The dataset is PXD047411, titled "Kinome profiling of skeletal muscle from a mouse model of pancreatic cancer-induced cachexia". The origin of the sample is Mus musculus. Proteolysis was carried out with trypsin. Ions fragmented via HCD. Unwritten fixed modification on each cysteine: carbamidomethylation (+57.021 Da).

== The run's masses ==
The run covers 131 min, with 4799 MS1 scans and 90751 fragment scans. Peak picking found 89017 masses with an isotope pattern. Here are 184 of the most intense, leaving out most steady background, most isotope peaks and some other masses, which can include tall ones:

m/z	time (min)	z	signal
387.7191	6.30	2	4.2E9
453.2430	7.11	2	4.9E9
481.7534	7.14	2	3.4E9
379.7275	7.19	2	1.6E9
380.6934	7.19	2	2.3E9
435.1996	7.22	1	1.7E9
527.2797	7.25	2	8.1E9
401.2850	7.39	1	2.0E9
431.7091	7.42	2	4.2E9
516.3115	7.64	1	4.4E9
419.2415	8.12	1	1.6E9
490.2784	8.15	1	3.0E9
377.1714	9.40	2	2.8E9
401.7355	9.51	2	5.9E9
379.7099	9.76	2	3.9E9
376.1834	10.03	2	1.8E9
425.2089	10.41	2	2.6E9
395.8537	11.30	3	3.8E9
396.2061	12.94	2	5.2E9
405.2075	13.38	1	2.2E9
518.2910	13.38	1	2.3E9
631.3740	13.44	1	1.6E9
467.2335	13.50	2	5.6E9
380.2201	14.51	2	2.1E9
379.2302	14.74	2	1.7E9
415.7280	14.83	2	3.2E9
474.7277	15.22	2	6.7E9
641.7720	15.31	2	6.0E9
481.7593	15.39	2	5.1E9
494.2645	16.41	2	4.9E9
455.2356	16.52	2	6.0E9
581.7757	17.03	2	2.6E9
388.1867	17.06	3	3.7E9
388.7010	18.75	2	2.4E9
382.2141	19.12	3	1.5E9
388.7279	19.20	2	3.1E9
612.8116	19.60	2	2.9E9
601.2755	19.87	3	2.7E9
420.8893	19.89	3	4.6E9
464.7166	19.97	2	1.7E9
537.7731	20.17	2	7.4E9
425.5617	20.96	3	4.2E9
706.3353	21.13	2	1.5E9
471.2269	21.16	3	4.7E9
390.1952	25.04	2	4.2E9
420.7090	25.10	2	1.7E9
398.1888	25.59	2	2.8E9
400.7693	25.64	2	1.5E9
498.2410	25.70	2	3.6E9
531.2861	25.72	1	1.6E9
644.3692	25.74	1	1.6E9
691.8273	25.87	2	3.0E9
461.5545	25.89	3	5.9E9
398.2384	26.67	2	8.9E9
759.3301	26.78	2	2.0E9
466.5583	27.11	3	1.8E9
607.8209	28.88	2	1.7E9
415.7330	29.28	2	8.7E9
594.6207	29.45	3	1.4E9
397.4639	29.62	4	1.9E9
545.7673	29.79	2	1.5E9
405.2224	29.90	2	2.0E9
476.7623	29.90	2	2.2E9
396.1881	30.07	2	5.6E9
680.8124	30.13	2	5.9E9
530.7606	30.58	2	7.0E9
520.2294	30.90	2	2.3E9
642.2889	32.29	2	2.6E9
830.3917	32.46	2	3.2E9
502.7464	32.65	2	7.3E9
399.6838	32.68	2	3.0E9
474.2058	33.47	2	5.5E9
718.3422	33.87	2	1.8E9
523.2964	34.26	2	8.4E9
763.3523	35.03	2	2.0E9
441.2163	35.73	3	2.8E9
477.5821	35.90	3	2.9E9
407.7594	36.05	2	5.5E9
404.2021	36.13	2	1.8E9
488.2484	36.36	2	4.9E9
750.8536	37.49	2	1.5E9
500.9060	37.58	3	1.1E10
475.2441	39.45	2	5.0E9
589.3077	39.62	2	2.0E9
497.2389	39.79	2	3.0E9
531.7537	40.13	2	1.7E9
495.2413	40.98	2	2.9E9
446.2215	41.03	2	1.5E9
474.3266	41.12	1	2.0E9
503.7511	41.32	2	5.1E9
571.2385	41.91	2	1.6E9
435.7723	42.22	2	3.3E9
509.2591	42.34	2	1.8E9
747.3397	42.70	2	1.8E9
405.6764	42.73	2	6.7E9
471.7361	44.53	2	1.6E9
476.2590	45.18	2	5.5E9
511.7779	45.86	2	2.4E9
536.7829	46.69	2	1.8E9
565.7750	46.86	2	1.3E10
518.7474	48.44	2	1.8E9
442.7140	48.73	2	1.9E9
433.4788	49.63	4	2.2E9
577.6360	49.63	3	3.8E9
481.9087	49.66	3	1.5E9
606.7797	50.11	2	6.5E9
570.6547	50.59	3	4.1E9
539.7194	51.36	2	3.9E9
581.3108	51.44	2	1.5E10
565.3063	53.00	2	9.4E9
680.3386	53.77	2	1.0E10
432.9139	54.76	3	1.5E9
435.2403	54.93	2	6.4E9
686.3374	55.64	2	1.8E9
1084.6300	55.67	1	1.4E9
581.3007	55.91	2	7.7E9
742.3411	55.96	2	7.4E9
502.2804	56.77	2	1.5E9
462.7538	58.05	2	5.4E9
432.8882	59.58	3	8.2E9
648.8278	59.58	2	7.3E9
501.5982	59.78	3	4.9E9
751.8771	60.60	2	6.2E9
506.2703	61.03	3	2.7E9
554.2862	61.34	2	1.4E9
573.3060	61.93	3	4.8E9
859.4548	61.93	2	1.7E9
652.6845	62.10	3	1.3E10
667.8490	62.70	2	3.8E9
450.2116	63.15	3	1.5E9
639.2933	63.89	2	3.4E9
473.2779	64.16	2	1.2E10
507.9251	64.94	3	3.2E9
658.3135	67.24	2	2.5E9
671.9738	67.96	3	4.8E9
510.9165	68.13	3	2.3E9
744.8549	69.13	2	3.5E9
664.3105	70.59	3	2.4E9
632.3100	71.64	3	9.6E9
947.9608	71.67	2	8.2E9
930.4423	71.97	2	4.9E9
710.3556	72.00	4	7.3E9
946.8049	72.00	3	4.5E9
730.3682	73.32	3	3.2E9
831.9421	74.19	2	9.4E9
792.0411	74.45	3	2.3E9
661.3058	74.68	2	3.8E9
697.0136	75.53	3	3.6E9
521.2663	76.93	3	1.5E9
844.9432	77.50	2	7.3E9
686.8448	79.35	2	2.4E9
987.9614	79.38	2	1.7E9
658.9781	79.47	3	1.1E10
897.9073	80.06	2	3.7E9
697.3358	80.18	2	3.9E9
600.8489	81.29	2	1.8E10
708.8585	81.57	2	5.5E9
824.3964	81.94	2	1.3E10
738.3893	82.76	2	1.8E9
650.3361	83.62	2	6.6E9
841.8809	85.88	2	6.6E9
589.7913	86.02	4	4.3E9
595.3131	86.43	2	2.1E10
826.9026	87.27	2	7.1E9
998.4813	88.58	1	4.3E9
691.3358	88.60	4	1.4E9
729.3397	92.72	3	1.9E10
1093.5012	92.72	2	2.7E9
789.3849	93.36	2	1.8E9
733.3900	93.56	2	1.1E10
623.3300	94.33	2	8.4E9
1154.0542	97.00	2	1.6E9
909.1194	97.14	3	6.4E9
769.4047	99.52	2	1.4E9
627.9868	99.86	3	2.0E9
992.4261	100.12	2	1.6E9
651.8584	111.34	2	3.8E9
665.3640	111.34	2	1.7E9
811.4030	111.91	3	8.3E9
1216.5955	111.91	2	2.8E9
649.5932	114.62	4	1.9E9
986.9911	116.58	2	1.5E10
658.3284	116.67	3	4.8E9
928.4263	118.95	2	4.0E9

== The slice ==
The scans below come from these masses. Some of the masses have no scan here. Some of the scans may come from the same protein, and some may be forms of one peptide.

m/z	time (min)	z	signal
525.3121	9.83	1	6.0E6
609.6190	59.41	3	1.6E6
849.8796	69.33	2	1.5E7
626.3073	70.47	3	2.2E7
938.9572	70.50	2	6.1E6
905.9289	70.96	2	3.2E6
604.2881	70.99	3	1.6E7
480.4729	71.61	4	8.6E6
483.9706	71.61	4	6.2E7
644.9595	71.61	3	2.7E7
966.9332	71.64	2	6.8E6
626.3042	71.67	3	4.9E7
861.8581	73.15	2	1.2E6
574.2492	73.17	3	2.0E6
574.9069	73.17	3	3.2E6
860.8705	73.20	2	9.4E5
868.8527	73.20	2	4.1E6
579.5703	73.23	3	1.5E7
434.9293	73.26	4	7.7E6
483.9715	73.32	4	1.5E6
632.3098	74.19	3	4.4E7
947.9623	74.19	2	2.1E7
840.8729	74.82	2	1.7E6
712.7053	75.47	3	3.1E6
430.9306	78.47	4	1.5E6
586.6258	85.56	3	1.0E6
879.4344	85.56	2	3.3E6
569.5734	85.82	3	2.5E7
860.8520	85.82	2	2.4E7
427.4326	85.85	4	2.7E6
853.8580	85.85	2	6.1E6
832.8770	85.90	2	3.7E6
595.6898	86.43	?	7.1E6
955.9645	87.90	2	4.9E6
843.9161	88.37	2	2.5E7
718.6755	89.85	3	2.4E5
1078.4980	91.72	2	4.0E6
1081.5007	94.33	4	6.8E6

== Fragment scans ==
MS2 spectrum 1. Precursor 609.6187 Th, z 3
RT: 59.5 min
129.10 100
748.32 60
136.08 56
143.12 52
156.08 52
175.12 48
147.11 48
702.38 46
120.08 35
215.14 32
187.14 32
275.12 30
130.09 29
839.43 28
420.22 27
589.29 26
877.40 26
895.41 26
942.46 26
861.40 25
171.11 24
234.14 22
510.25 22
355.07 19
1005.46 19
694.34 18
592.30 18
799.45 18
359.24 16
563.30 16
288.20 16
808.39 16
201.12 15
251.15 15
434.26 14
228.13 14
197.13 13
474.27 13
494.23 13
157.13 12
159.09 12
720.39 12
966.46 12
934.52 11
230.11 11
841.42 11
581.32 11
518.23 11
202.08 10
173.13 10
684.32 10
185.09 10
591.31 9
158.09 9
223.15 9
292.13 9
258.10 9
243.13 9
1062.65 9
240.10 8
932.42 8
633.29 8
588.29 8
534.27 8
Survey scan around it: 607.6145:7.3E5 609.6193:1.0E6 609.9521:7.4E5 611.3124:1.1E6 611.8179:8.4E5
Proposed peptide: KM(ox)EIDDLASNMETVSK
Probability: 99%
Protein: Myosin-4 (Myh4, Q5SX39)
Interpreted peaks:
mz,ion
129.10,y1-H2O
130.09,y1-NH3
147.11,y1
234.14,y2
434.26,y4
563.30,y5
633.29,b5
684.32,b6-CH4SO
694.34,y6
748.32,b6
808.39,y7
861.40,b7
877.40,y8-H2O
895.41,y8
966.46,y9

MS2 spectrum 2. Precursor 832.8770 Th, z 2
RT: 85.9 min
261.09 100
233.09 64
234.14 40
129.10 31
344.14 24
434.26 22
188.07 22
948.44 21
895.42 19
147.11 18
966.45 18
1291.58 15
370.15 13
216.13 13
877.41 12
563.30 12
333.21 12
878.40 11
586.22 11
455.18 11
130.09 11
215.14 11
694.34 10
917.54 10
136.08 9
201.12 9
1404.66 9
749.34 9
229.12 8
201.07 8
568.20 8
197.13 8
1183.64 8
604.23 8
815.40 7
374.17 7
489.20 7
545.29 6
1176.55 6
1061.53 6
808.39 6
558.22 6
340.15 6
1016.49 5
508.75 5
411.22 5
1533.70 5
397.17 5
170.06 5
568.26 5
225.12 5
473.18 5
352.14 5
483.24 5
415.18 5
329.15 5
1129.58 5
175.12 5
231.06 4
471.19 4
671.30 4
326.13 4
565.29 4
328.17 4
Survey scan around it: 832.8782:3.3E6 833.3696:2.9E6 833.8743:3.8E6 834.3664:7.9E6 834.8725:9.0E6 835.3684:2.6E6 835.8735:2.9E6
Compared with scan 1, this peptide measures about 162.09 Da lighter. Recurring here: scan 1's y1, y2, y4, y5, y6, y7, y8 and y9. Moved by the same mass: scan 1's b6 to 586.22 (b5 here).
Proposed peptide: MEIDD(-h2o)LASNMETVSK
Probability: 50%
Alternative assignments: MEIDDLAS(-h2o)NMETVSK, 15%
Protein: Myosin-4 (Myh4, Q5SX39), if the peptide is right
Interpreted peaks, assuming the first:
mz,ion
129.10,y1-H2O
130.09,y1-NH3
147.11,y1
201.12,TV internal
216.13,y2-H2O
229.12,ID internal
233.09,a2
234.14,y2
261.09,b2
326.13,IDD(-h2o) internal
333.21,y3
374.17,b3
397.17,DD(-h2o)LA internal
434.26,y4
455.18,EIDD(-h2o) internal
471.19,b4-H2O
489.20,b4
545.29,y5-H2O
558.22,a5
563.30,y5
568.20,b5-H2O
586.22,b5
694.34,y6
808.39,y7
877.41,y8-H2O
878.40,y8-NH3
895.42,y8
948.44,y9-H2O
966.45,y9
1061.53,y10-H2O
1176.55,y11
1291.58,y12
1404.66,y13
1533.70,y14

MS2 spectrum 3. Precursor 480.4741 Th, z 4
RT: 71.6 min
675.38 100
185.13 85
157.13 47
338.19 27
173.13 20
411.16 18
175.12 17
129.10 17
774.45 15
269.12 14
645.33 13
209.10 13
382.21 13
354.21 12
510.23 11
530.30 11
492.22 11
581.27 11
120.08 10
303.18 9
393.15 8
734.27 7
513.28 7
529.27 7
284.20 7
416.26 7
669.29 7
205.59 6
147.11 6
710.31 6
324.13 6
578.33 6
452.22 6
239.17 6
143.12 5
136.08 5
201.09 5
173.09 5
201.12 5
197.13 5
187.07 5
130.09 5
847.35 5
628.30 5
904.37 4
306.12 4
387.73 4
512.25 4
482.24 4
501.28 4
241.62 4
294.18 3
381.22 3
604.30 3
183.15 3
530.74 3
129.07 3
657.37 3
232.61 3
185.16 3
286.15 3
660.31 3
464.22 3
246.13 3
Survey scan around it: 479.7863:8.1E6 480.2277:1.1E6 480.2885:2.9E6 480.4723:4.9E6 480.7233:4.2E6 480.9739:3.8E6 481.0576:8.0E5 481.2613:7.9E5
Proposed peptide: HADSVAELGEQIDNLQR and an aluminium ion in place of three protons (+23.958 Da), position not fixed by the fragments
Probability: 90%
Protein: Myosin-4 (Myh4, Q5SX39) (or a close relative)
Interpreted peaks:
mz,ion
175.12,y1
209.10,b2
286.15,y2-NH3
303.18,y2
306.12,b3-H2O
324.13,b3
393.15,b4-H2O
411.16,b4
416.26,y3
482.24,a5
492.22,b5-H2O
510.23,b5
513.28,y4-NH3
530.30,y4
581.27,b6
628.30,y5-NH3
645.33,y5
734.27,b7
847.35,b8
904.37,b9

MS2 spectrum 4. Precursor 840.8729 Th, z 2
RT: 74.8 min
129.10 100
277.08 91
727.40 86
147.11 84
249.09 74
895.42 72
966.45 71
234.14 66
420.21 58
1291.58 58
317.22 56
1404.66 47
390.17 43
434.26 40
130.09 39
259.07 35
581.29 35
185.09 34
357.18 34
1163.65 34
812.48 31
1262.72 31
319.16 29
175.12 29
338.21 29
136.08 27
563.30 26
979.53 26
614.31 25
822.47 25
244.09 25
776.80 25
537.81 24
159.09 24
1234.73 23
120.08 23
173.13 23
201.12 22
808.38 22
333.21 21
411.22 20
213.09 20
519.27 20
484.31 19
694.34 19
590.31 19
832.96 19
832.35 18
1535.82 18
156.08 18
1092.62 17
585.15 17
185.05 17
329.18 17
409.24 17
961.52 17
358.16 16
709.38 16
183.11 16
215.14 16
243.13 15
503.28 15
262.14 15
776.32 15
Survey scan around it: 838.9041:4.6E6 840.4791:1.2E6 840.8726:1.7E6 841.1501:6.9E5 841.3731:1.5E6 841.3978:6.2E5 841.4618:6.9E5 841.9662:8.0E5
Proposed peptide: M(ox)EID(-h2o)DLASNMETVSK
Probability: 45%
Alternative assignments: M(ox)EIDD(-h2o)LASNMETVSK, 45%
Protein: Myosin-4 (Myh4, Q5SX39)
Interpreted peaks, assuming the first:
mz,ion
129.10,y1-H2O
130.09,y1-NH3
147.11,y1
213.09,b2-CH4SO
234.14,y2
249.09,a2
259.07,b2-H2O
277.08,b2
333.21,y3
390.17,b3
434.26,y4
563.30,y5
694.34,y6
808.38,y7
832.35,prec-NH3^2
895.42,y8
966.45,y9
1291.58,y12
1404.66,y13

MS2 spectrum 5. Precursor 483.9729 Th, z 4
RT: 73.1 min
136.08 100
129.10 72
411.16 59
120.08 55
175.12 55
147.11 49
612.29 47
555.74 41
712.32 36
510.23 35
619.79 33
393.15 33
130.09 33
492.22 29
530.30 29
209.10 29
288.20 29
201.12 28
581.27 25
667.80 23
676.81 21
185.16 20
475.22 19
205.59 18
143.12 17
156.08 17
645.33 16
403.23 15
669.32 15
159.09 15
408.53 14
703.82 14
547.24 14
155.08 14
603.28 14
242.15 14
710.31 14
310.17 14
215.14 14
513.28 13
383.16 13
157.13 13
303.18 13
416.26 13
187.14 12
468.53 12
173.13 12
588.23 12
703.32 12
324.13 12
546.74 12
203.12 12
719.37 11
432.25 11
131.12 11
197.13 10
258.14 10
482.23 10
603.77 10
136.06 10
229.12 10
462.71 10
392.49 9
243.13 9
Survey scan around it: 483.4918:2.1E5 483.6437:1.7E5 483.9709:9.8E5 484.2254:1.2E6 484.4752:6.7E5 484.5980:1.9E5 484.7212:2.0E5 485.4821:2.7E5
Against scan 3, the neutral mass is about 14.00 Da heavier. The peaks in common include that scan's b4, b5, b6, y1, y2, y3, y4 and y5.
Proposed peptide: HADSVAELGEQIDNLQR and a potassium ion in place of a proton (+37.956 Da), position not fixed by the fragments
Probability: 90%
Protein: Myosin-4 (Myh4, Q5SX39) (or a close relative)
Interpreted peaks:
mz,ion
175.12,y1
201.12,ID-CO internal
209.10,b2
215.14,EL-CO internal
229.12,ID internal
242.15,QI internal
243.13,EL internal
258.14,SVA internal
303.18,y2
324.13,b3
393.15,b4-H2O
411.16,b4
416.26,y3
482.23,a5
492.22,b5-H2O
510.23,b5
513.28,y4-NH3
530.30,y4
546.74,y9-H2O^2
547.24,y9-NH3^2
555.74,y9^2
581.27,b6
588.23,b11^2
603.28,y10-H2O^2
603.77,y10-NH3^2
612.29,y10^2
645.33,y5
667.80,y11-H2O^2
676.81,y11^2
703.32,y12-H2O^2
703.82,y12-NH3^2
710.31,b7
712.32,y12^2

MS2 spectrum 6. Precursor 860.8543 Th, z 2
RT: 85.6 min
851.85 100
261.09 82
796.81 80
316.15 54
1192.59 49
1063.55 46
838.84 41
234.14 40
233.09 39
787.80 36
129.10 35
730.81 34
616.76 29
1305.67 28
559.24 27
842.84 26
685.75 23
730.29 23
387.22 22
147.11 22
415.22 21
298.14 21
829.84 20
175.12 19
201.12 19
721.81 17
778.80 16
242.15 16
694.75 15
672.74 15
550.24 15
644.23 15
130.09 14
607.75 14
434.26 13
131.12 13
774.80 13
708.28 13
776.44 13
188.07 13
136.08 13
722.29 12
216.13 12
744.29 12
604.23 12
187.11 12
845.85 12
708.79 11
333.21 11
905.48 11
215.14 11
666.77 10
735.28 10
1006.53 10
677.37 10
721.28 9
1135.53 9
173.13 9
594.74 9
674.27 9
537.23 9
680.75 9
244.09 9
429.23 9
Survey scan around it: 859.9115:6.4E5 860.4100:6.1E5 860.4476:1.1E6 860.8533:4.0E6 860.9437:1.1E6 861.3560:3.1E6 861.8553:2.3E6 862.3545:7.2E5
Proposed peptide: no reliable match

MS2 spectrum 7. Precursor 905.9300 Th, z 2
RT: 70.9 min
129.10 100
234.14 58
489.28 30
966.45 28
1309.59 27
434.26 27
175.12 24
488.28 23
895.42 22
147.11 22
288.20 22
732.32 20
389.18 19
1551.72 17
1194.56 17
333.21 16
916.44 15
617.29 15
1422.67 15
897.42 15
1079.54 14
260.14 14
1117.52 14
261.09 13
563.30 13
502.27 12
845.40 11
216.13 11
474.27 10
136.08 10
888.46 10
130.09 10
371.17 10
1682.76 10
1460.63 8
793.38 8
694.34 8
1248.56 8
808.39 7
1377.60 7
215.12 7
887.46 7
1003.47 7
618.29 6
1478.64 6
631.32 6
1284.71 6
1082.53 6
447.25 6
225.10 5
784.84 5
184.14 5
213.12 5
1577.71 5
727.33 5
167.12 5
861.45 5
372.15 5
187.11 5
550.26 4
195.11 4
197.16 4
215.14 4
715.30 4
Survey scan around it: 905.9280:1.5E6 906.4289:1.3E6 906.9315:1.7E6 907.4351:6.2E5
Relative to scan 1, the neutral mass is about 15.99 Da lighter. The peaks in common include scan 1's y1, y2, y4, y5, y6, y7, y8 and y9. Shifted by that mass: scan 1's b5 to 617.29, b6 to 732.32, b7 to 845.40.
Proposed peptide: KMEIDDLASNMETVSK
Probability: 99%
Protein: Myosin-4 (Myh4, Q5SX39)
Interpreted peaks:
mz,ion
129.10,y1-H2O
130.09,y1-NH3
147.11,y1
187.11,VS internal
216.13,y2-H2O
234.14,y2
260.14,b2
261.09,ME internal
333.21,y3
371.17,b3-H2O
372.15,b3-NH3
389.18,b3
434.26,y4
474.27,a4
502.27,b4
550.26,b10-H2O^2
563.30,y5
617.29,b5
694.34,y6
732.32,b6
808.39,y7
845.40,b7
895.42,y8
897.42,prec-NH3^2
916.44,b8
966.45,y9
1003.47,b9
1079.54,y10
1117.52,b10
1194.56,y11
1248.56,b11
1309.59,y12
1377.60,b12
1422.67,y13
1460.63,b13-H2O
1478.64,b13
1551.72,y14
1577.71,b14
1682.76,y15

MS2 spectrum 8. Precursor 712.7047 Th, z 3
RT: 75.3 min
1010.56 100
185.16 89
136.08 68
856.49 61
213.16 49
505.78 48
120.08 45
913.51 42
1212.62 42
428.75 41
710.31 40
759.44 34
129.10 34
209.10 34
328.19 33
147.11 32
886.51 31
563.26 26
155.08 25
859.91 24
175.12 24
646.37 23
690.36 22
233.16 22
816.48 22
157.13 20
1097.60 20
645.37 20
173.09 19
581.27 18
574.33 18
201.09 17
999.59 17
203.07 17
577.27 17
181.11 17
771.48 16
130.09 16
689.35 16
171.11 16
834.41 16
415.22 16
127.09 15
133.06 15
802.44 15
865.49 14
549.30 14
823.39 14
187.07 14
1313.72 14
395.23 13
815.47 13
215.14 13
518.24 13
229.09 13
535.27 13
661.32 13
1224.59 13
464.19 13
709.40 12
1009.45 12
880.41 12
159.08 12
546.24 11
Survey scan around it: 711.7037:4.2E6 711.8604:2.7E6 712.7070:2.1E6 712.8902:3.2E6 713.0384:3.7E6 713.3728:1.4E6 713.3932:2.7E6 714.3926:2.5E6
Relative to scan 5, the neutral mass is about 203.23 Da heavier. The peaks in common include scan 5's b2, b6 and b7.
Proposed peptide: HADSVAELGEQIDNLQR(me)VK
Probability: 80%
Protein: Myosin-4 (Myh4, Q5SX39) (or a close relative), if the peptide is right
Interpreted peaks:
mz,ion
129.10,y1-H2O
130.09,y1-NH3
147.11,y1
181.11,a2
209.10,b2
581.27,b6
710.31,b7
771.48,y6
823.39,b8
880.41,b9
886.51,y7
999.59,y8
1009.45,b10
1313.72,y11

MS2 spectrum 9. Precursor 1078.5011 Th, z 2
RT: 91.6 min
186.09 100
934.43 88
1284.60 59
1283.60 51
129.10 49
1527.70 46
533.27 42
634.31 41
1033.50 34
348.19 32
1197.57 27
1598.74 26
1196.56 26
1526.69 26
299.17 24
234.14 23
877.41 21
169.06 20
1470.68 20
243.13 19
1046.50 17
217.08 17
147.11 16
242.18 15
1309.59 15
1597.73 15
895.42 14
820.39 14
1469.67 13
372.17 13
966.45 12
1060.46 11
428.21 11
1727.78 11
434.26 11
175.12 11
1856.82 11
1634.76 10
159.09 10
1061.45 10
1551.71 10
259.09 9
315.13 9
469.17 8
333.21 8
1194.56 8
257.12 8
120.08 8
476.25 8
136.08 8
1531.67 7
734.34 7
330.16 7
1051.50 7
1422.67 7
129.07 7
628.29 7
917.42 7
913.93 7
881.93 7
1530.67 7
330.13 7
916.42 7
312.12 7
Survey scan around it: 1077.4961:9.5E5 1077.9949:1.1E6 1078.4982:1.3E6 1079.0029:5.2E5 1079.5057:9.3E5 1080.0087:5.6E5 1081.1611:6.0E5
Relative to scan 1, this peptide measures about 329.15 Da heavier. The peaks in common include that scan's y1, y2, y4, y8 and y9.
Proposed peptide: SELKM(ox)EIDDLASNMETVSK
Probability: 99%
Protein: Myosin-4 (Myh4, Q5SX39)
Interpreted peaks:
mz,ion
129.10,y1-H2O
147.11,y1
217.08,b2
234.14,y2
330.16,b3
333.21,y3
434.26,y4
734.34,b6
881.93,y16-CH4SO^2
895.42,y8
913.93,y16^2
966.45,y9
1046.50,prec-CH4SO^2
1194.56,y11
1309.59,y12
1422.67,y13
1551.71,y14
1634.76,y15-CH4SO
Further peaks fit a co-eluting peptide: GQIEEAGWSYVGGWTGQGGSK, 2+, precursor 1077.50. Ions: b2 186.09, b3 299.17, y4 348.19, b4 428.21, y5 476.25, y6 533.27, b6 628.29, y7 634.31, y8 820.39, y9 877.41, y10 934.43, y11 1033.50, y12 1196.56, y13 1283.60, y14 1469.67, y15 1526.69, y16 1597.73

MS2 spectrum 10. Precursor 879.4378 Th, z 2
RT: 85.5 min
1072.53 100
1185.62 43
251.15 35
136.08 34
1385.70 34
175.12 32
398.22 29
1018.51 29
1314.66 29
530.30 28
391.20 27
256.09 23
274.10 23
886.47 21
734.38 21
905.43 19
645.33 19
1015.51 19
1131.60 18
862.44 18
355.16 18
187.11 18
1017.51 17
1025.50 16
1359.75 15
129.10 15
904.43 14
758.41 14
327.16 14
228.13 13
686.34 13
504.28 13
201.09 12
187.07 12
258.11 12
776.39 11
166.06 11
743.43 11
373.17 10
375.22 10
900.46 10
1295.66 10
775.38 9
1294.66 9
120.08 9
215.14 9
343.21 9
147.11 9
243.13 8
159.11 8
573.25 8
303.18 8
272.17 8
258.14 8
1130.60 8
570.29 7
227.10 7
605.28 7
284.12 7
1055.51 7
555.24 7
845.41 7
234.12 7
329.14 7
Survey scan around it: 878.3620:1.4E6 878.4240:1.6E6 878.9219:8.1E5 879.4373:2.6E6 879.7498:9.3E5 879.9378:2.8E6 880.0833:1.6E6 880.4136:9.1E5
Against scan 3, the neutral mass is about 161.01 Da lighter. The peaks in common include that scan's y1, y2, y4 and y5. Moved by the same mass: that scan's b7 to 573.25 (b6 here).
Proposed peptide: ADSVAELGEQIDNLQR
Probability: 99%
Protein: Myosin-4 (Myh4, Q5SX39) (or a close relative)
Interpreted peaks:
mz,ion
159.11,SV-CO internal
175.12,y1
187.07,b2
187.11,SV internal
201.09,AE internal
215.14,EL-CO internal
228.13,NL internal
243.13,EL internal
256.09,b3-H2O
258.11,EQ internal
258.14,SVA internal
274.10,b3
303.18,y2
355.16,b4-H2O
373.17,b4
530.30,y4
555.24,b6-H2O
573.25,b6
645.33,y5
758.41,y6
886.47,y7
1015.51,y8
1055.51,y9-NH3
1072.53,y9
1185.62,y10
1314.66,y11
1385.70,y12

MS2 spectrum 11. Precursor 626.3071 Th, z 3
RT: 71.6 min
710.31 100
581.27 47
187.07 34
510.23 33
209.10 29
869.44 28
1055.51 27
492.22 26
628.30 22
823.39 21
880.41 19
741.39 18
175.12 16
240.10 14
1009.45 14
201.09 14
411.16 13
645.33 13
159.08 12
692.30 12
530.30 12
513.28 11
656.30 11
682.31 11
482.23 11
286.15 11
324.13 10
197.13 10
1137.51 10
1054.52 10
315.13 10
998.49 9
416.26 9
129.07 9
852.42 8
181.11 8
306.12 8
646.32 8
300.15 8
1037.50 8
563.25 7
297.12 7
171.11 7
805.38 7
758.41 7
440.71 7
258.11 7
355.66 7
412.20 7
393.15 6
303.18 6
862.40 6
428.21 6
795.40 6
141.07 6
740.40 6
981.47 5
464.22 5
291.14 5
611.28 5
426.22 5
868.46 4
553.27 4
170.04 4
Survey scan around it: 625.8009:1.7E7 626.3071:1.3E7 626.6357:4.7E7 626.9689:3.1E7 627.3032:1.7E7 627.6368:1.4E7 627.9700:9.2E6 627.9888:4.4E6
Against scan 3, the neutral mass is about 41.97 Da lighter. The peaks in common include that scan's b4, b5, b6, y1, y2, y3, y4 and y5.
Proposed peptide: HADSVAELGE(-h2o)QIDNLQR
Probability: 55%
Alternative assignments: HADSVAELGEQID(-h2o)NLQR, 10%
Protein: Myosin-4 (Myh4, Q5SX39) (or a close relative), if the peptide is right
Interpreted peaks, assuming the first:
mz,ion
159.08,AD-CO internal
171.11,VA internal
175.12,y1
181.11,a2
187.07,AD internal
201.09,AE internal
209.10,b2
240.10,E(-h2o)Q internal
286.15,y2-NH3
291.14,b6^2
297.12,GE(-h2o)Q internal
300.15,VAE internal
303.18,y2
306.12,b3-H2O
324.13,b3
355.66,b7^2
393.15,b4-H2O
411.16,b4
412.20,b8^2
416.26,y3
440.71,b9^2
482.23,a5
492.22,b5-H2O
510.23,b5
513.28,y4-NH3
530.30,y4
553.27,a6
563.25,b6-H2O
581.27,b6
628.30,y5-NH3
645.33,y5
682.31,a7
692.30,b7-H2O
710.31,b7
740.40,y6-H2O
741.39,y6-NH3
758.41,y6
795.40,a8
805.38,b8-H2O
823.39,b8
852.42,a9
862.40,b9-H2O
868.46,y7-H2O
869.44,y7-NH3
880.41,b9
1037.50,y9-NH3
1054.52,y9

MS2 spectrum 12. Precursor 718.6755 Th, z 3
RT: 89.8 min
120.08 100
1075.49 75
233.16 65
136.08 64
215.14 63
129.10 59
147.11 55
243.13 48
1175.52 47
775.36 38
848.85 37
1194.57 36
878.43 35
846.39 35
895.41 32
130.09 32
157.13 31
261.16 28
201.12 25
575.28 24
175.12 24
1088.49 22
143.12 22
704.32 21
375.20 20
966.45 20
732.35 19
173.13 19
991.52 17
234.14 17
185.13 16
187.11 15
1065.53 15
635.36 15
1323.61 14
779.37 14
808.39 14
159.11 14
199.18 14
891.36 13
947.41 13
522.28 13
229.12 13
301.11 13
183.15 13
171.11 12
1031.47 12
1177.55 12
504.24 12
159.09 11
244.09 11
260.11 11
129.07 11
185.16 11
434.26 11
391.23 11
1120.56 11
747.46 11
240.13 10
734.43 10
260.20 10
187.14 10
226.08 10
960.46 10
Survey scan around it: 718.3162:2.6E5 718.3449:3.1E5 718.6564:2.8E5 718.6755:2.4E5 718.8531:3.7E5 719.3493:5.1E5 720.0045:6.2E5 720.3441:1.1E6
Proposed peptide: SELK(me)MEIDDLASNMETVSK
Probability: 30%
Alternative assignments: SELKME(me)IDDLASNMETVSK, 25%; SE(me)LKMEIDDLASNMETVSK, 25%; SELKMEID(me)DLASNMETVSK, 10%
Protein: Myosin-4 (Myh4, Q5SX39)
Interpreted peaks, assuming the first:
mz,ion
129.10,y1-H2O
130.09,y1-NH3
147.11,y1
234.14,y2
434.26,y4
732.35,b6
808.39,y7
895.41,y8
960.46,b8
966.45,y9
1075.49,b9
1177.55,y11-NH3
1194.57,y11

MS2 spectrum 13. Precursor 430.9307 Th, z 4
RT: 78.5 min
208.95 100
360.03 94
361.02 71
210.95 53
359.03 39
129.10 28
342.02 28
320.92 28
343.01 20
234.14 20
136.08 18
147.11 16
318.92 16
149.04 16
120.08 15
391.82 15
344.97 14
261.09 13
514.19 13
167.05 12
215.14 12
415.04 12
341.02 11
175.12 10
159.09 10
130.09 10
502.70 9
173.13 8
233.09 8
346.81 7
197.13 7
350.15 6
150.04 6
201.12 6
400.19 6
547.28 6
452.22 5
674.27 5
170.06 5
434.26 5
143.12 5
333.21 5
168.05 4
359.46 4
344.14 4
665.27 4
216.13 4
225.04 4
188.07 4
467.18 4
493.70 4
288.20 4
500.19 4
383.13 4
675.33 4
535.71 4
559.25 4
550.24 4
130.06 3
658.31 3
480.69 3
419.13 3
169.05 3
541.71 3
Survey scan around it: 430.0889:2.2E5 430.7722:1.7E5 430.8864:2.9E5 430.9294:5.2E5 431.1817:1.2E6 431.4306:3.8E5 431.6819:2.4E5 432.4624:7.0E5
Proposed peptide: MEIDDLASNMETVSK with a calcium ion in place of two protons (+37.947 Da); the site is not settled
Probability: 40%
Protein: Myosin-4 (Myh4, Q5SX39), if the peptide is right
Interpreted peaks:
mz,ion
129.10,y1-H2O
130.09,y1-NH3
147.11,y1
216.13,y2-H2O
233.09,a2
234.14,y2
261.09,b2
333.21,y3
434.26,y4
467.18,y8^2
493.70,y9-H2O^2
502.70,y9^2
550.24,y10-H2O^2
559.25,y10^2
665.27,y12-H2O^2
674.27,y12^2

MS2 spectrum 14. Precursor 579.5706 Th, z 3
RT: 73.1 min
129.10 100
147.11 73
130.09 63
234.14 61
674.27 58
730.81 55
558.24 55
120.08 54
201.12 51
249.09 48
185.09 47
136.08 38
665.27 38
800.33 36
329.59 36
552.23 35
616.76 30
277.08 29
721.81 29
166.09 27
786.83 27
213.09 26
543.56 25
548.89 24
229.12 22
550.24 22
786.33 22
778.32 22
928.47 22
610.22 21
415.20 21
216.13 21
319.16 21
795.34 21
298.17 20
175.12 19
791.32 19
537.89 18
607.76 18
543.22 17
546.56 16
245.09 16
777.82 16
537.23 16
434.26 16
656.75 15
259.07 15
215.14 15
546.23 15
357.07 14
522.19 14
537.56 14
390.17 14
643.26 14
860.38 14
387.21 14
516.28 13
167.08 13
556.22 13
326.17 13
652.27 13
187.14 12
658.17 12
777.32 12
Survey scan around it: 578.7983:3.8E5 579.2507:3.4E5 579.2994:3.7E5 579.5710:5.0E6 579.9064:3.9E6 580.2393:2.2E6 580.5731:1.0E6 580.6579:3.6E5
Against scan 1, this peptide measures about 90.14 Da lighter. Shared peaks include scan 1's y1, y2 and y4. Moved by the same mass: that scan's b6 to 658.17 (b5 here).
Proposed peptide: M(ox)EIDDLASNMETVSK and a calcium ion in place of two protons (+37.947 Da), position not fixed by the fragments
Probability: 90%
Protein: Myosin-4 (Myh4, Q5SX39)
Interpreted peaks:
mz,ion
129.10,y1-H2O
130.09,y1-NH3
147.11,y1
213.09,b2-CH4SO
216.13,y2-H2O
234.14,y2
249.09,a2
259.07,b2-H2O
277.08,b2
326.17,b3-CH4SO
390.17,b3
434.26,y4
558.24,prec-CH4SO^3
607.76,y11-H2O^2
616.76,y11^2
658.17,b5
665.27,y12-H2O^2
674.27,y12^2
721.81,y13-H2O^2
730.81,y13^2
786.33,y14-H2O^2
786.83,y14-H2O^2 isotope
795.34,y14^2

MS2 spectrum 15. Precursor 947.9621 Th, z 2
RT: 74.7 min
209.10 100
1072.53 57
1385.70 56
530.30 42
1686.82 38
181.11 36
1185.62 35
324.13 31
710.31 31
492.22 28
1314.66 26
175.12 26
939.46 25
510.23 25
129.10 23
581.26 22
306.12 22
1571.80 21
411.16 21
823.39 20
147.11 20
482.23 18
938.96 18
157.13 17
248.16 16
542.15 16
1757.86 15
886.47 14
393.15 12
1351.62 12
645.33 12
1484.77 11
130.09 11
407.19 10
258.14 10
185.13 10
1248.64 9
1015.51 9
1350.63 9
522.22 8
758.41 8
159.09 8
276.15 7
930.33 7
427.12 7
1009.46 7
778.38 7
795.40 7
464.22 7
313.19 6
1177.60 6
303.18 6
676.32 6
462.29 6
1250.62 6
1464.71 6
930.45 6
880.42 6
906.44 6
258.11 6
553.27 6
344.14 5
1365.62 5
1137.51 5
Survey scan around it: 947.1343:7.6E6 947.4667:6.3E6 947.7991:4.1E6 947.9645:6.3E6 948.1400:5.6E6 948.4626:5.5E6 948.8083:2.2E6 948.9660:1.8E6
Against scan 3, this peptide measures about 23.96 Da lighter. Shared peaks include scan 3's b3, b4, b5, b6, y1, y2, y4 and y5. Moved by the same mass: that scan's b7 to 710.31, b8 to 823.39, b9 to 880.42.
Proposed peptide: HADSVAELGEQIDNLQR
Probability: 99%
Protein: Myosin-4 (Myh4, Q5SX39) (or a close relative)
Interpreted peaks:
mz,ion
175.12,y1
181.11,a2
209.10,b2
258.11,EQ internal
258.14,SVA internal
303.18,y2
306.12,b3-H2O
324.13,b3
393.15,b4-H2O
411.16,b4
482.23,a5
492.22,b5-H2O
510.23,b5
530.30,y4
553.27,a6
581.26,b6
645.33,y5
710.31,b7
758.41,y6
795.40,a8
823.39,b8
880.42,b9
886.47,y7
938.96,prec-H2O^2
939.46,prec-NH3^2
1009.46,b10
1015.51,y8
1072.53,y9
1137.51,b11
1185.62,y10
1314.66,y11
1365.62,b13
1385.70,y12
1484.77,y13
1571.80,y14
1686.82,y15
1757.86,y16
Further peaks fit a co-eluting peptide: ALQEAHQQTLDDLQAEEDKVNTLTK, 3+, precursor 946.80. Ions: y1 147.11, b2 185.13, y2 248.16, b3 313.19, y4 462.29, b7 778.38, b8 906.44, b12 1350.63

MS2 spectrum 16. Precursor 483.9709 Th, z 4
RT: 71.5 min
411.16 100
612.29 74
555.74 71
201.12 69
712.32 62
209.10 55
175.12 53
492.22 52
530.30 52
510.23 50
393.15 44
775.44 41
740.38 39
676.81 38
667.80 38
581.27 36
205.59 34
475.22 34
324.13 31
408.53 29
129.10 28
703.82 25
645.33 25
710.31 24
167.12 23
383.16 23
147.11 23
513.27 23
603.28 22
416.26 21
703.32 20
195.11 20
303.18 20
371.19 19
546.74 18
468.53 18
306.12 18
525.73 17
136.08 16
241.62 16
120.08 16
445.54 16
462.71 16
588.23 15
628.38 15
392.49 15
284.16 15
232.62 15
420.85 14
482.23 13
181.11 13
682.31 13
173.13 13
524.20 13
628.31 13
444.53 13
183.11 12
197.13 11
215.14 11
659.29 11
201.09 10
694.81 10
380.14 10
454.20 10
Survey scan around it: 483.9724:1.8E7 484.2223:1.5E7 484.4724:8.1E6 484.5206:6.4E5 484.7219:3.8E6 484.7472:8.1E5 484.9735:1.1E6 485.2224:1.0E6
Relative to scan 15, this peptide measures about 37.94 Da heavier. The peaks in common include that scan's b4, b5, b6, b7, y1, y2, y4 and y5.
Proposed peptide: HADSVAELGEQIDNLQR with a calcium ion in place of two protons (+37.947 Da); the site is not settled
Probability: 90%
Protein: Myosin-4 (Myh4, Q5SX39) (or a close relative)
Interpreted peaks:
mz,ion
175.12,y1
181.11,a2
201.09,AE internal
209.10,b2
303.18,y2
306.12,b3-H2O
324.13,b3
371.19,AELG internal
393.15,b4-H2O
411.16,b4
416.26,y3
482.23,a5
492.22,b5-H2O
510.23,b5
513.27,y4-NH3
524.20,b10^2
530.30,y4
546.74,y9-H2O^2
555.74,y9^2
581.27,b6
588.23,b11^2
603.28,y10-H2O^2
612.29,y10^2
628.31,y5-NH3
645.33,y5
667.80,y11-H2O^2
676.81,y11^2
682.31,a7
703.32,y12-H2O^2
703.82,y12-NH3^2
710.31,b7
712.32,y12^2

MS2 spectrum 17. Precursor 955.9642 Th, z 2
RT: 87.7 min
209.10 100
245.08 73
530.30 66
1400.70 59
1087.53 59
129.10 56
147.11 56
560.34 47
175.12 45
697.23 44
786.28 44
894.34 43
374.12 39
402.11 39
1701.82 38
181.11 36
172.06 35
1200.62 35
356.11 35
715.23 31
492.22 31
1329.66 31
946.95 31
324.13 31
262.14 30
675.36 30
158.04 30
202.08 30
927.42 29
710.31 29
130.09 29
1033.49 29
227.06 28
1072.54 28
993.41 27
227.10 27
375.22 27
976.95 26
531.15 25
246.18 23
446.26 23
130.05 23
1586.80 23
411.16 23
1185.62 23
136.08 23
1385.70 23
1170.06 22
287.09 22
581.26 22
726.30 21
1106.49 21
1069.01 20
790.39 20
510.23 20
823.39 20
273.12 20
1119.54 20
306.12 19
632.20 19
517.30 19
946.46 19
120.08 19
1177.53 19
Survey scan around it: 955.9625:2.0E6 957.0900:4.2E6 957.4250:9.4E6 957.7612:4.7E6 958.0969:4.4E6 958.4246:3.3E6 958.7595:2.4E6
Proposed peptide: unknown

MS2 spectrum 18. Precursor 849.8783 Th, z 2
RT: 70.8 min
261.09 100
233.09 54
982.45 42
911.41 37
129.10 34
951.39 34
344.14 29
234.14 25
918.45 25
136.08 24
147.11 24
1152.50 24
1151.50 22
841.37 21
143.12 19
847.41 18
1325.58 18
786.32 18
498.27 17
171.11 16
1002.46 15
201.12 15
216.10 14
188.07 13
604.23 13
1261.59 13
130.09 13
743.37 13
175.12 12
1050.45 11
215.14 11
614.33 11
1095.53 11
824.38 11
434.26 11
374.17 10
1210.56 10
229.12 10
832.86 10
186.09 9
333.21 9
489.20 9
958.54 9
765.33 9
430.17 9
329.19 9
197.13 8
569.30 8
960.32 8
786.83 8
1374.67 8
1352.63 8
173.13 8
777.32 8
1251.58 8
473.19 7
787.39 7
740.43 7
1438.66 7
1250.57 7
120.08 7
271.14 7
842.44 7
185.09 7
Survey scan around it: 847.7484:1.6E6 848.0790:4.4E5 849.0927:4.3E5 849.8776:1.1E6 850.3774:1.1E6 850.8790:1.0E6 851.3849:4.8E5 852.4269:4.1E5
Against scan 14, the neutral mass is about 37.95 Da lighter. Shared peaks include that scan's y1, y2 and y4.
Proposed peptide: MEIDDLASNM(ox)ETVSK
Probability: 99%
Protein: Myosin-4 (Myh4, Q5SX39)
Interpreted peaks:
mz,ion
129.10,y1-H2O
130.09,y1-NH3
147.11,y1
173.13,TV-CO internal
201.12,TV internal
229.12,ID internal
233.09,a2
234.14,y2
261.09,b2
333.21,y3
344.14,IDD internal
374.17,b3
434.26,y4
473.19,EIDD internal
489.20,b4
604.23,b5
824.38,y7
841.37,prec-NH3^2
847.41,y8-CH4SO
911.41,y8
918.45,y9-CH4SO
982.45,y9
1095.53,y10
1210.56,y11
1261.59,y12-CH4SO
1325.58,y12
1374.67,y13-CH4SO
1438.66,y13

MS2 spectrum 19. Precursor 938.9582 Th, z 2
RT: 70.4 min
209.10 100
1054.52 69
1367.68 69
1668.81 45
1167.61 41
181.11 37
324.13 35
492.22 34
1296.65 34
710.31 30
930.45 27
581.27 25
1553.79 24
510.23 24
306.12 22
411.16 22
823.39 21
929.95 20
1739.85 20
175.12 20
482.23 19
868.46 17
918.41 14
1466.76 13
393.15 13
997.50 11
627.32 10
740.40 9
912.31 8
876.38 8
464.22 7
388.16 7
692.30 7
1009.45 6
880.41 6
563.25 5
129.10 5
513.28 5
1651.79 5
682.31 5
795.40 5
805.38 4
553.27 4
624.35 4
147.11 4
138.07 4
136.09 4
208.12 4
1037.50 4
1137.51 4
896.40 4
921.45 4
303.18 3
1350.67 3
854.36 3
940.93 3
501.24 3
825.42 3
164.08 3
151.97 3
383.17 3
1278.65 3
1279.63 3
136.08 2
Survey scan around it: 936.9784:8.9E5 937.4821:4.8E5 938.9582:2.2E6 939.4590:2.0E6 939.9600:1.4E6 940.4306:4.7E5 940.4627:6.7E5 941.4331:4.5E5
Relative to scan 15, this peptide measures about 18.01 Da lighter. The peaks in common include scan 15's b6, b7, b8, b9, b10, b11, y1 and y2. Shifted by that mass: that scan's y5 to 627.32, y6 to 740.40, y7 to 868.46, y8 to 997.50, y9 to 1054.52.
Proposed peptide: HADSVAELGEQID(-h2o)NLQR
Probability: 90%
Protein: Myosin-4 (Myh4, Q5SX39) (or a close relative)
Interpreted peaks:
mz,ion
175.12,y1
181.11,a2
209.10,b2
303.18,y2
306.12,b3-H2O
324.13,b3
383.17,a4
393.15,b4-H2O
411.16,b4
482.23,a5
492.22,b5-H2O
510.23,b5
513.28,y4-NH3
553.27,a6
563.25,b6-H2O
581.27,b6
627.32,y5
682.31,a7
692.30,b7-H2O
710.31,b7
740.40,y6
795.40,a8
805.38,b8-H2O
823.39,b8
868.46,y7
880.41,b9
929.95,prec-H2O^2
930.45,prec-NH3^2
997.50,y8
1009.45,b10
1037.50,y9-NH3
1054.52,y9
1137.51,b11
1167.61,y10
1278.65,y11-H2O
1279.63,y11-NH3
1296.65,y11
1350.67,y12-NH3
1367.68,y12
1466.76,y13
1553.79,y14
1651.79,y15-NH3
1668.81,y15
1739.85,y16

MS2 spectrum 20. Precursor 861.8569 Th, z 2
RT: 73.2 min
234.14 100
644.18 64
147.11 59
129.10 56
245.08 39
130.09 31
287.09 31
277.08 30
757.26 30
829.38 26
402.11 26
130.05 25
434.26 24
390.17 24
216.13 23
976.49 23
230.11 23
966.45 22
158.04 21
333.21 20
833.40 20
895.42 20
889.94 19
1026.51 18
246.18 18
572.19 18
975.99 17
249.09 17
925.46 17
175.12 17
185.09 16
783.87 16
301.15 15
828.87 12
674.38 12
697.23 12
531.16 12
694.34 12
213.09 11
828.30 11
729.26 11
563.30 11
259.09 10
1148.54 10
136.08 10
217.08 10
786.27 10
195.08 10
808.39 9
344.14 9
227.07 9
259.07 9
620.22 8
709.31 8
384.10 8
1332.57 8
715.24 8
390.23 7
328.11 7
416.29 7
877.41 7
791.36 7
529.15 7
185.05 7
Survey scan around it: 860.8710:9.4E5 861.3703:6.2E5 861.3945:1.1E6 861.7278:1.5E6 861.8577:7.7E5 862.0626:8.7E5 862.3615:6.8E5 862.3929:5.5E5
Relative to scan 18, the neutral mass is about 23.96 Da heavier. Recurring here: that scan's y1, y2, y3 and y4.
Proposed peptide: M(ox)EIDDLASNMETVSK with an aluminium ion in place of three protons (+23.958 Da); the site is not settled
Probability: 90%
Protein: Myosin-4 (Myh4, Q5SX39)
Interpreted peaks:
mz,ion
129.10,y1-H2O
130.09,y1-NH3
147.11,y1
213.09,b2-CH4SO
216.13,y2-H2O
234.14,y2
249.09,a2
259.07,b2-H2O
277.08,b2
333.21,y3
390.17,b3
434.26,y4
529.15,b4
563.30,y5
644.18,b5
694.34,y6
729.26,a6
757.26,b6
791.36,y7-NH3
808.39,y7
828.30,b7
877.41,y8-H2O
895.42,y8
966.45,y9

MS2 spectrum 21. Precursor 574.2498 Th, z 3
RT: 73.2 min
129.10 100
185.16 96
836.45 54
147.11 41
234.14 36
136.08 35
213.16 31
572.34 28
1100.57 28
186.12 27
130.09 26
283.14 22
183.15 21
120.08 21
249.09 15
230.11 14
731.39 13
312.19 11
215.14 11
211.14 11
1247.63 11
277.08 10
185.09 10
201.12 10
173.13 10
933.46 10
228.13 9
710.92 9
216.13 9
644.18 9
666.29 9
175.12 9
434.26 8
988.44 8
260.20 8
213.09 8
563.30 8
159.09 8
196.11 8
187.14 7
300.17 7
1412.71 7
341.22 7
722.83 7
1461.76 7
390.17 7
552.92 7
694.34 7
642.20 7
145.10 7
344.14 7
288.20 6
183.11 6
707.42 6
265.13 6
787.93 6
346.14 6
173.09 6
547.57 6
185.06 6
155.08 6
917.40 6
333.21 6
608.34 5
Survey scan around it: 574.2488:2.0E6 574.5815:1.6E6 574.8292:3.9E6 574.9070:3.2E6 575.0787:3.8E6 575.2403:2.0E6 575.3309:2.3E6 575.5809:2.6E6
Against scan 18, the neutral mass is about 21.99 Da heavier. Shared peaks include scan 18's y1, y2, y3 and y4.
Proposed peptide: M(ox)EIDDLASNMETVSK and a sodium ion in place of a proton (+21.982 Da), position not fixed by the fragments
Probability: 90%
Protein: Myosin-4 (Myh4, Q5SX39)
Interpreted peaks:
mz,ion
129.10,y1-H2O
130.09,y1-NH3
147.11,y1
213.09,b2-CH4SO
216.13,y2-H2O
234.14,y2
249.09,a2
277.08,b2
333.21,y3
390.17,b3
434.26,y4
552.92,prec-CH4SO^3
563.30,y5
642.20,b5
666.29,y12^2
694.34,y6
722.83,y13^2

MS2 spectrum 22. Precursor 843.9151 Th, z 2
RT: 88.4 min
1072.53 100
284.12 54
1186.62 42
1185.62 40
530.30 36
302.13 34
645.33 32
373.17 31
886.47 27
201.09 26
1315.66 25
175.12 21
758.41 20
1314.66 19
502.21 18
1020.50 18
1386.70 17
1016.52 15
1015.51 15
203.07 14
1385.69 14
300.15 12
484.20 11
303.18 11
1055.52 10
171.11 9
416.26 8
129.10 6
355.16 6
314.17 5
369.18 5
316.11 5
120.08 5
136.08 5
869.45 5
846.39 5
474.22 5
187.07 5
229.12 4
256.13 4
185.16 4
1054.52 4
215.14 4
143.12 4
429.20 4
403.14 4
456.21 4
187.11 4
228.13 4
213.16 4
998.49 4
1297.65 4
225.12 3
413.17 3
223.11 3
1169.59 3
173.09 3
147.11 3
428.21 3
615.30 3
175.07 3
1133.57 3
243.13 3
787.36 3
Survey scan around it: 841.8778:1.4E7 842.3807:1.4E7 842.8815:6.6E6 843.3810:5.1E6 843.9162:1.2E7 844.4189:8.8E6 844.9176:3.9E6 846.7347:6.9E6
Against scan 10, the neutral mass is about 71.05 Da lighter. Shared peaks include that scan's y5, y6, y7, y8, y9, y10, y11 and y12. Shifted by that mass: scan 10's b6 to 502.21 (b5 here).
Proposed peptide: DSVAELGEQIDNLQR
Probability: 99%
Protein: Myosin-4 (Myh4, Q5SX39) (or a close relative)
Interpreted peaks:
mz,ion
143.12,VA-CO internal
171.11,VA internal
173.09,AE-CO internal
175.07,a2
175.12,y1
187.07,GE internal
187.11,SV internal
201.09,AE internal
203.07,b2
215.14,EL-CO internal
225.12,EL-H2O internal
228.13,NL internal
229.12,ID internal
243.13,EL internal
284.12,b3-H2O
300.15,VAE internal
302.13,b3
303.18,y2
314.17,AEL internal
355.16,b4-H2O
373.17,b4
416.26,y3
428.21,LGEQ internal
429.20,ELGE internal
474.22,a5
484.20,b5-H2O
502.21,b5
530.30,y4
615.30,b6
645.33,y5
758.41,y6
869.45,y7-NH3
886.47,y7
998.49,y8-NH3
1015.51,y8
1016.52,y8 isotope
1054.52,y9-H2O
1055.52,y9-NH3
1072.53,y9
1185.62,y10
1186.62,y10 isotope
1314.66,y11
1315.66,y11 isotope
1385.69,y12
1386.70,y12 isotope

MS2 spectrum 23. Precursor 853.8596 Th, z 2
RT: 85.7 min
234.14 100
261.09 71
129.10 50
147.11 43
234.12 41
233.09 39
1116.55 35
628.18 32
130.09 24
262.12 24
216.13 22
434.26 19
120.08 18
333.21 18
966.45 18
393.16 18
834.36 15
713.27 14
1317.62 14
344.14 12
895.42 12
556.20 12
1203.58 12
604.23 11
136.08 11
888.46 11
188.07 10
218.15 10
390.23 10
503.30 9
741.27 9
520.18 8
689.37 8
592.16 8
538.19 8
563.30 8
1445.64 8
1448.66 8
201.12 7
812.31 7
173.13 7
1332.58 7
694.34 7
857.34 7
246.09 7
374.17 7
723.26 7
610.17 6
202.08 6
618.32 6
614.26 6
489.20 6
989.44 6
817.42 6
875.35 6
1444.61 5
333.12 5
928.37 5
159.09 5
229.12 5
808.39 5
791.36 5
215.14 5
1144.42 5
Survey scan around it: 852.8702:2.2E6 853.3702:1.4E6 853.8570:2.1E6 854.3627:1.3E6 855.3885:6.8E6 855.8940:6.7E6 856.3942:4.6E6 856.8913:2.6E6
Compared with scan 20, the neutral mass is about 15.99 Da lighter. Recurring here: scan 20's y2, y3, y4, y5, y6, y7, y8 and y9. Shifted by that mass: scan 20's b2 to 261.09, b3 to 374.17, b5 to 628.18, b6 to 741.27, b7 to 812.31.
Proposed peptide: MEIDDLASNMETVSK with an aluminium ion in place of three protons (+23.958 Da); the site is not settled
Probability: 90%
Protein: Myosin-4 (Myh4, Q5SX39)
Interpreted peaks:
mz,ion
129.10,y1-H2O
130.09,y1-NH3
147.11,y1
173.13,TV-CO internal
201.12,TV internal
202.08,SN internal
216.13,y2-H2O
229.12,ID internal
233.09,a2
234.14,y2
246.09,NM internal
261.09,b2
333.12,SNM internal
333.21,y3
374.17,b3
434.26,y4
489.20,b4
563.30,y5
610.17,b5-H2O
628.18,b5
694.34,y6
713.27,a6
723.26,b6-H2O
741.27,b6
791.36,y7-NH3
808.39,y7
812.31,b7
895.42,y8
966.45,y9
1144.42,b10

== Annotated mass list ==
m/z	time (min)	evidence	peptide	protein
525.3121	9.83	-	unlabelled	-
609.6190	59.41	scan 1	KM(ox)EIDDLASNMETVSK	Myh4
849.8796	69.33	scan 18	MEIDDLASNM(ox)ETVSK	Myh4
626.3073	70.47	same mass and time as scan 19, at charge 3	HADSVAELGEQID(-h2o)NLQR	Myh4 (or a close relative)
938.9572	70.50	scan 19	HADSVAELGEQID(-h2o)NLQR	Myh4 (or a close relative)
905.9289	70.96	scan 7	KMEIDDLASNMETVSK	Myh4
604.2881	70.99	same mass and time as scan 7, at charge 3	KMEIDDLASNMETVSK	Myh4
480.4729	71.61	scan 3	HADSVAELGEQIDNLQR + an aluminium ion in place of three protons (+23.958 Da) (site open)	Myh4 (or a close relative)
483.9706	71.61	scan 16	HADSVAELGEQIDNLQR, carrying a calcium ion in place of two protons (+37.947 Da) at an undetermined site	Myh4 (or a close relative)
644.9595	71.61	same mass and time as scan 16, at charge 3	HADSVAELGEQIDNLQR, carrying a calcium ion in place of two protons (+37.947 Da) at an undetermined site	Myh4 (or a close relative)
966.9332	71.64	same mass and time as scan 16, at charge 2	HADSVAELGEQIDNLQR plus a calcium ion in place of two protons (+37.947 Da), site not determined	Myh4 (or a close relative)
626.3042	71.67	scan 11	HADSVAELGE(-h2o)QIDNLQR (uncertain)	Myh4 (or a close relative), if the peptide is right
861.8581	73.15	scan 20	M(ox)EIDDLASNMETVSK + an aluminium ion in place of three protons (+23.958 Da) (site open)	Myh4
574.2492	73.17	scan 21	M(ox)EIDDLASNMETVSK with a sodium ion in place of a proton (+21.982 Da) (unlocalised)	Myh4
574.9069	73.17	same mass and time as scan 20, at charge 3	M(ox)EIDDLASNMETVSK with an aluminium ion in place of three protons (+23.958 Da) (unlocalised)	Myh4
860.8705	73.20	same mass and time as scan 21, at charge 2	M(ox)EIDDLASNMETVSK with a sodium ion in place of a proton (+21.982 Da) (unlocalised)	Myh4
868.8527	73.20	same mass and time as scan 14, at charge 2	M(ox)EIDDLASNMETVSK + a calcium ion in place of two protons (+37.947 Da) (site open)	Myh4
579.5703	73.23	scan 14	M(ox)EIDDLASNMETVSK plus a calcium ion in place of two protons (+37.947 Da), site not determined	Myh4
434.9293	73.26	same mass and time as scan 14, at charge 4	M(ox)EIDDLASNMETVSK, carrying a calcium ion in place of two protons (+37.947 Da) at an undetermined site	Myh4
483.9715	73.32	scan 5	HADSVAELGEQIDNLQR with a potassium ion in place of a proton (+37.956 Da); the site is not settled	Myh4 (or a close relative)
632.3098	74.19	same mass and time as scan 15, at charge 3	HADSVAELGEQIDNLQR	Myh4 (or a close relative)
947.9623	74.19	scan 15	HADSVAELGEQIDNLQR	Myh4 (or a close relative)
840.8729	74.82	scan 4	M(ox)EID(-h2o)DLASNMETVSK (site uncertain)	Myh4
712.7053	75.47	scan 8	HADSVAELGEQIDNLQR(me)VK (uncertain)	Myh4 (or a close relative), if the peptide is right
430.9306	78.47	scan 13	MEIDDLASNMETVSK + a calcium ion in place of two protons (+37.947 Da) (site open) (only a guess)	Myh4, if the peptide is right
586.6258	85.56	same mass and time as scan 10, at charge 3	ADSVAELGEQIDNLQR	Myh4 (or a close relative)
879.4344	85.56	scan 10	ADSVAELGEQIDNLQR	Myh4 (or a close relative)
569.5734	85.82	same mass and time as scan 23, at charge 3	MEIDDLASNMETVSK, carrying an aluminium ion in place of three protons (+23.958 Da) at an undetermined site	Myh4
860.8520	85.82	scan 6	unlabelled	-
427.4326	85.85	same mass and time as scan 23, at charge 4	MEIDDLASNMETVSK with an aluminium ion in place of three protons (+23.958 Da) (unlocalised)	Myh4
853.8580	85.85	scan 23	MEIDDLASNMETVSK and an aluminium ion in place of three protons (+23.958 Da), position not fixed by the fragments	Myh4
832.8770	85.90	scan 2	MEIDD(-h2o)LASNMETVSK (uncertain)	Myh4, if the peptide is right
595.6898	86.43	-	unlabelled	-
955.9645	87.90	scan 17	unlabelled	-
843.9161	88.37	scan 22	DSVAELGEQIDNLQR	Myh4 (or a close relative)
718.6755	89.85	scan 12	SELK(me)MEIDDLASNMETVSK (site uncertain)	Myh4
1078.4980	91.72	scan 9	SELKM(ox)EIDDLASNMETVSK	Myh4
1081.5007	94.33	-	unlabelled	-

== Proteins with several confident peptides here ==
- Scans 1, 3, 4, 5, 7, 9, 10, 12, 14, 15, 16, 18, 19, 20, 21, 22 and 23: 6 peptides of Myosin-4 (Myh4, Q5SX39). These scans cover residues 1200-1216 and 1226-1244 of its 1939 residues. 3 of the peptides could also come from a close relative. Scans 2, 8, 11 and 13 may belong here too.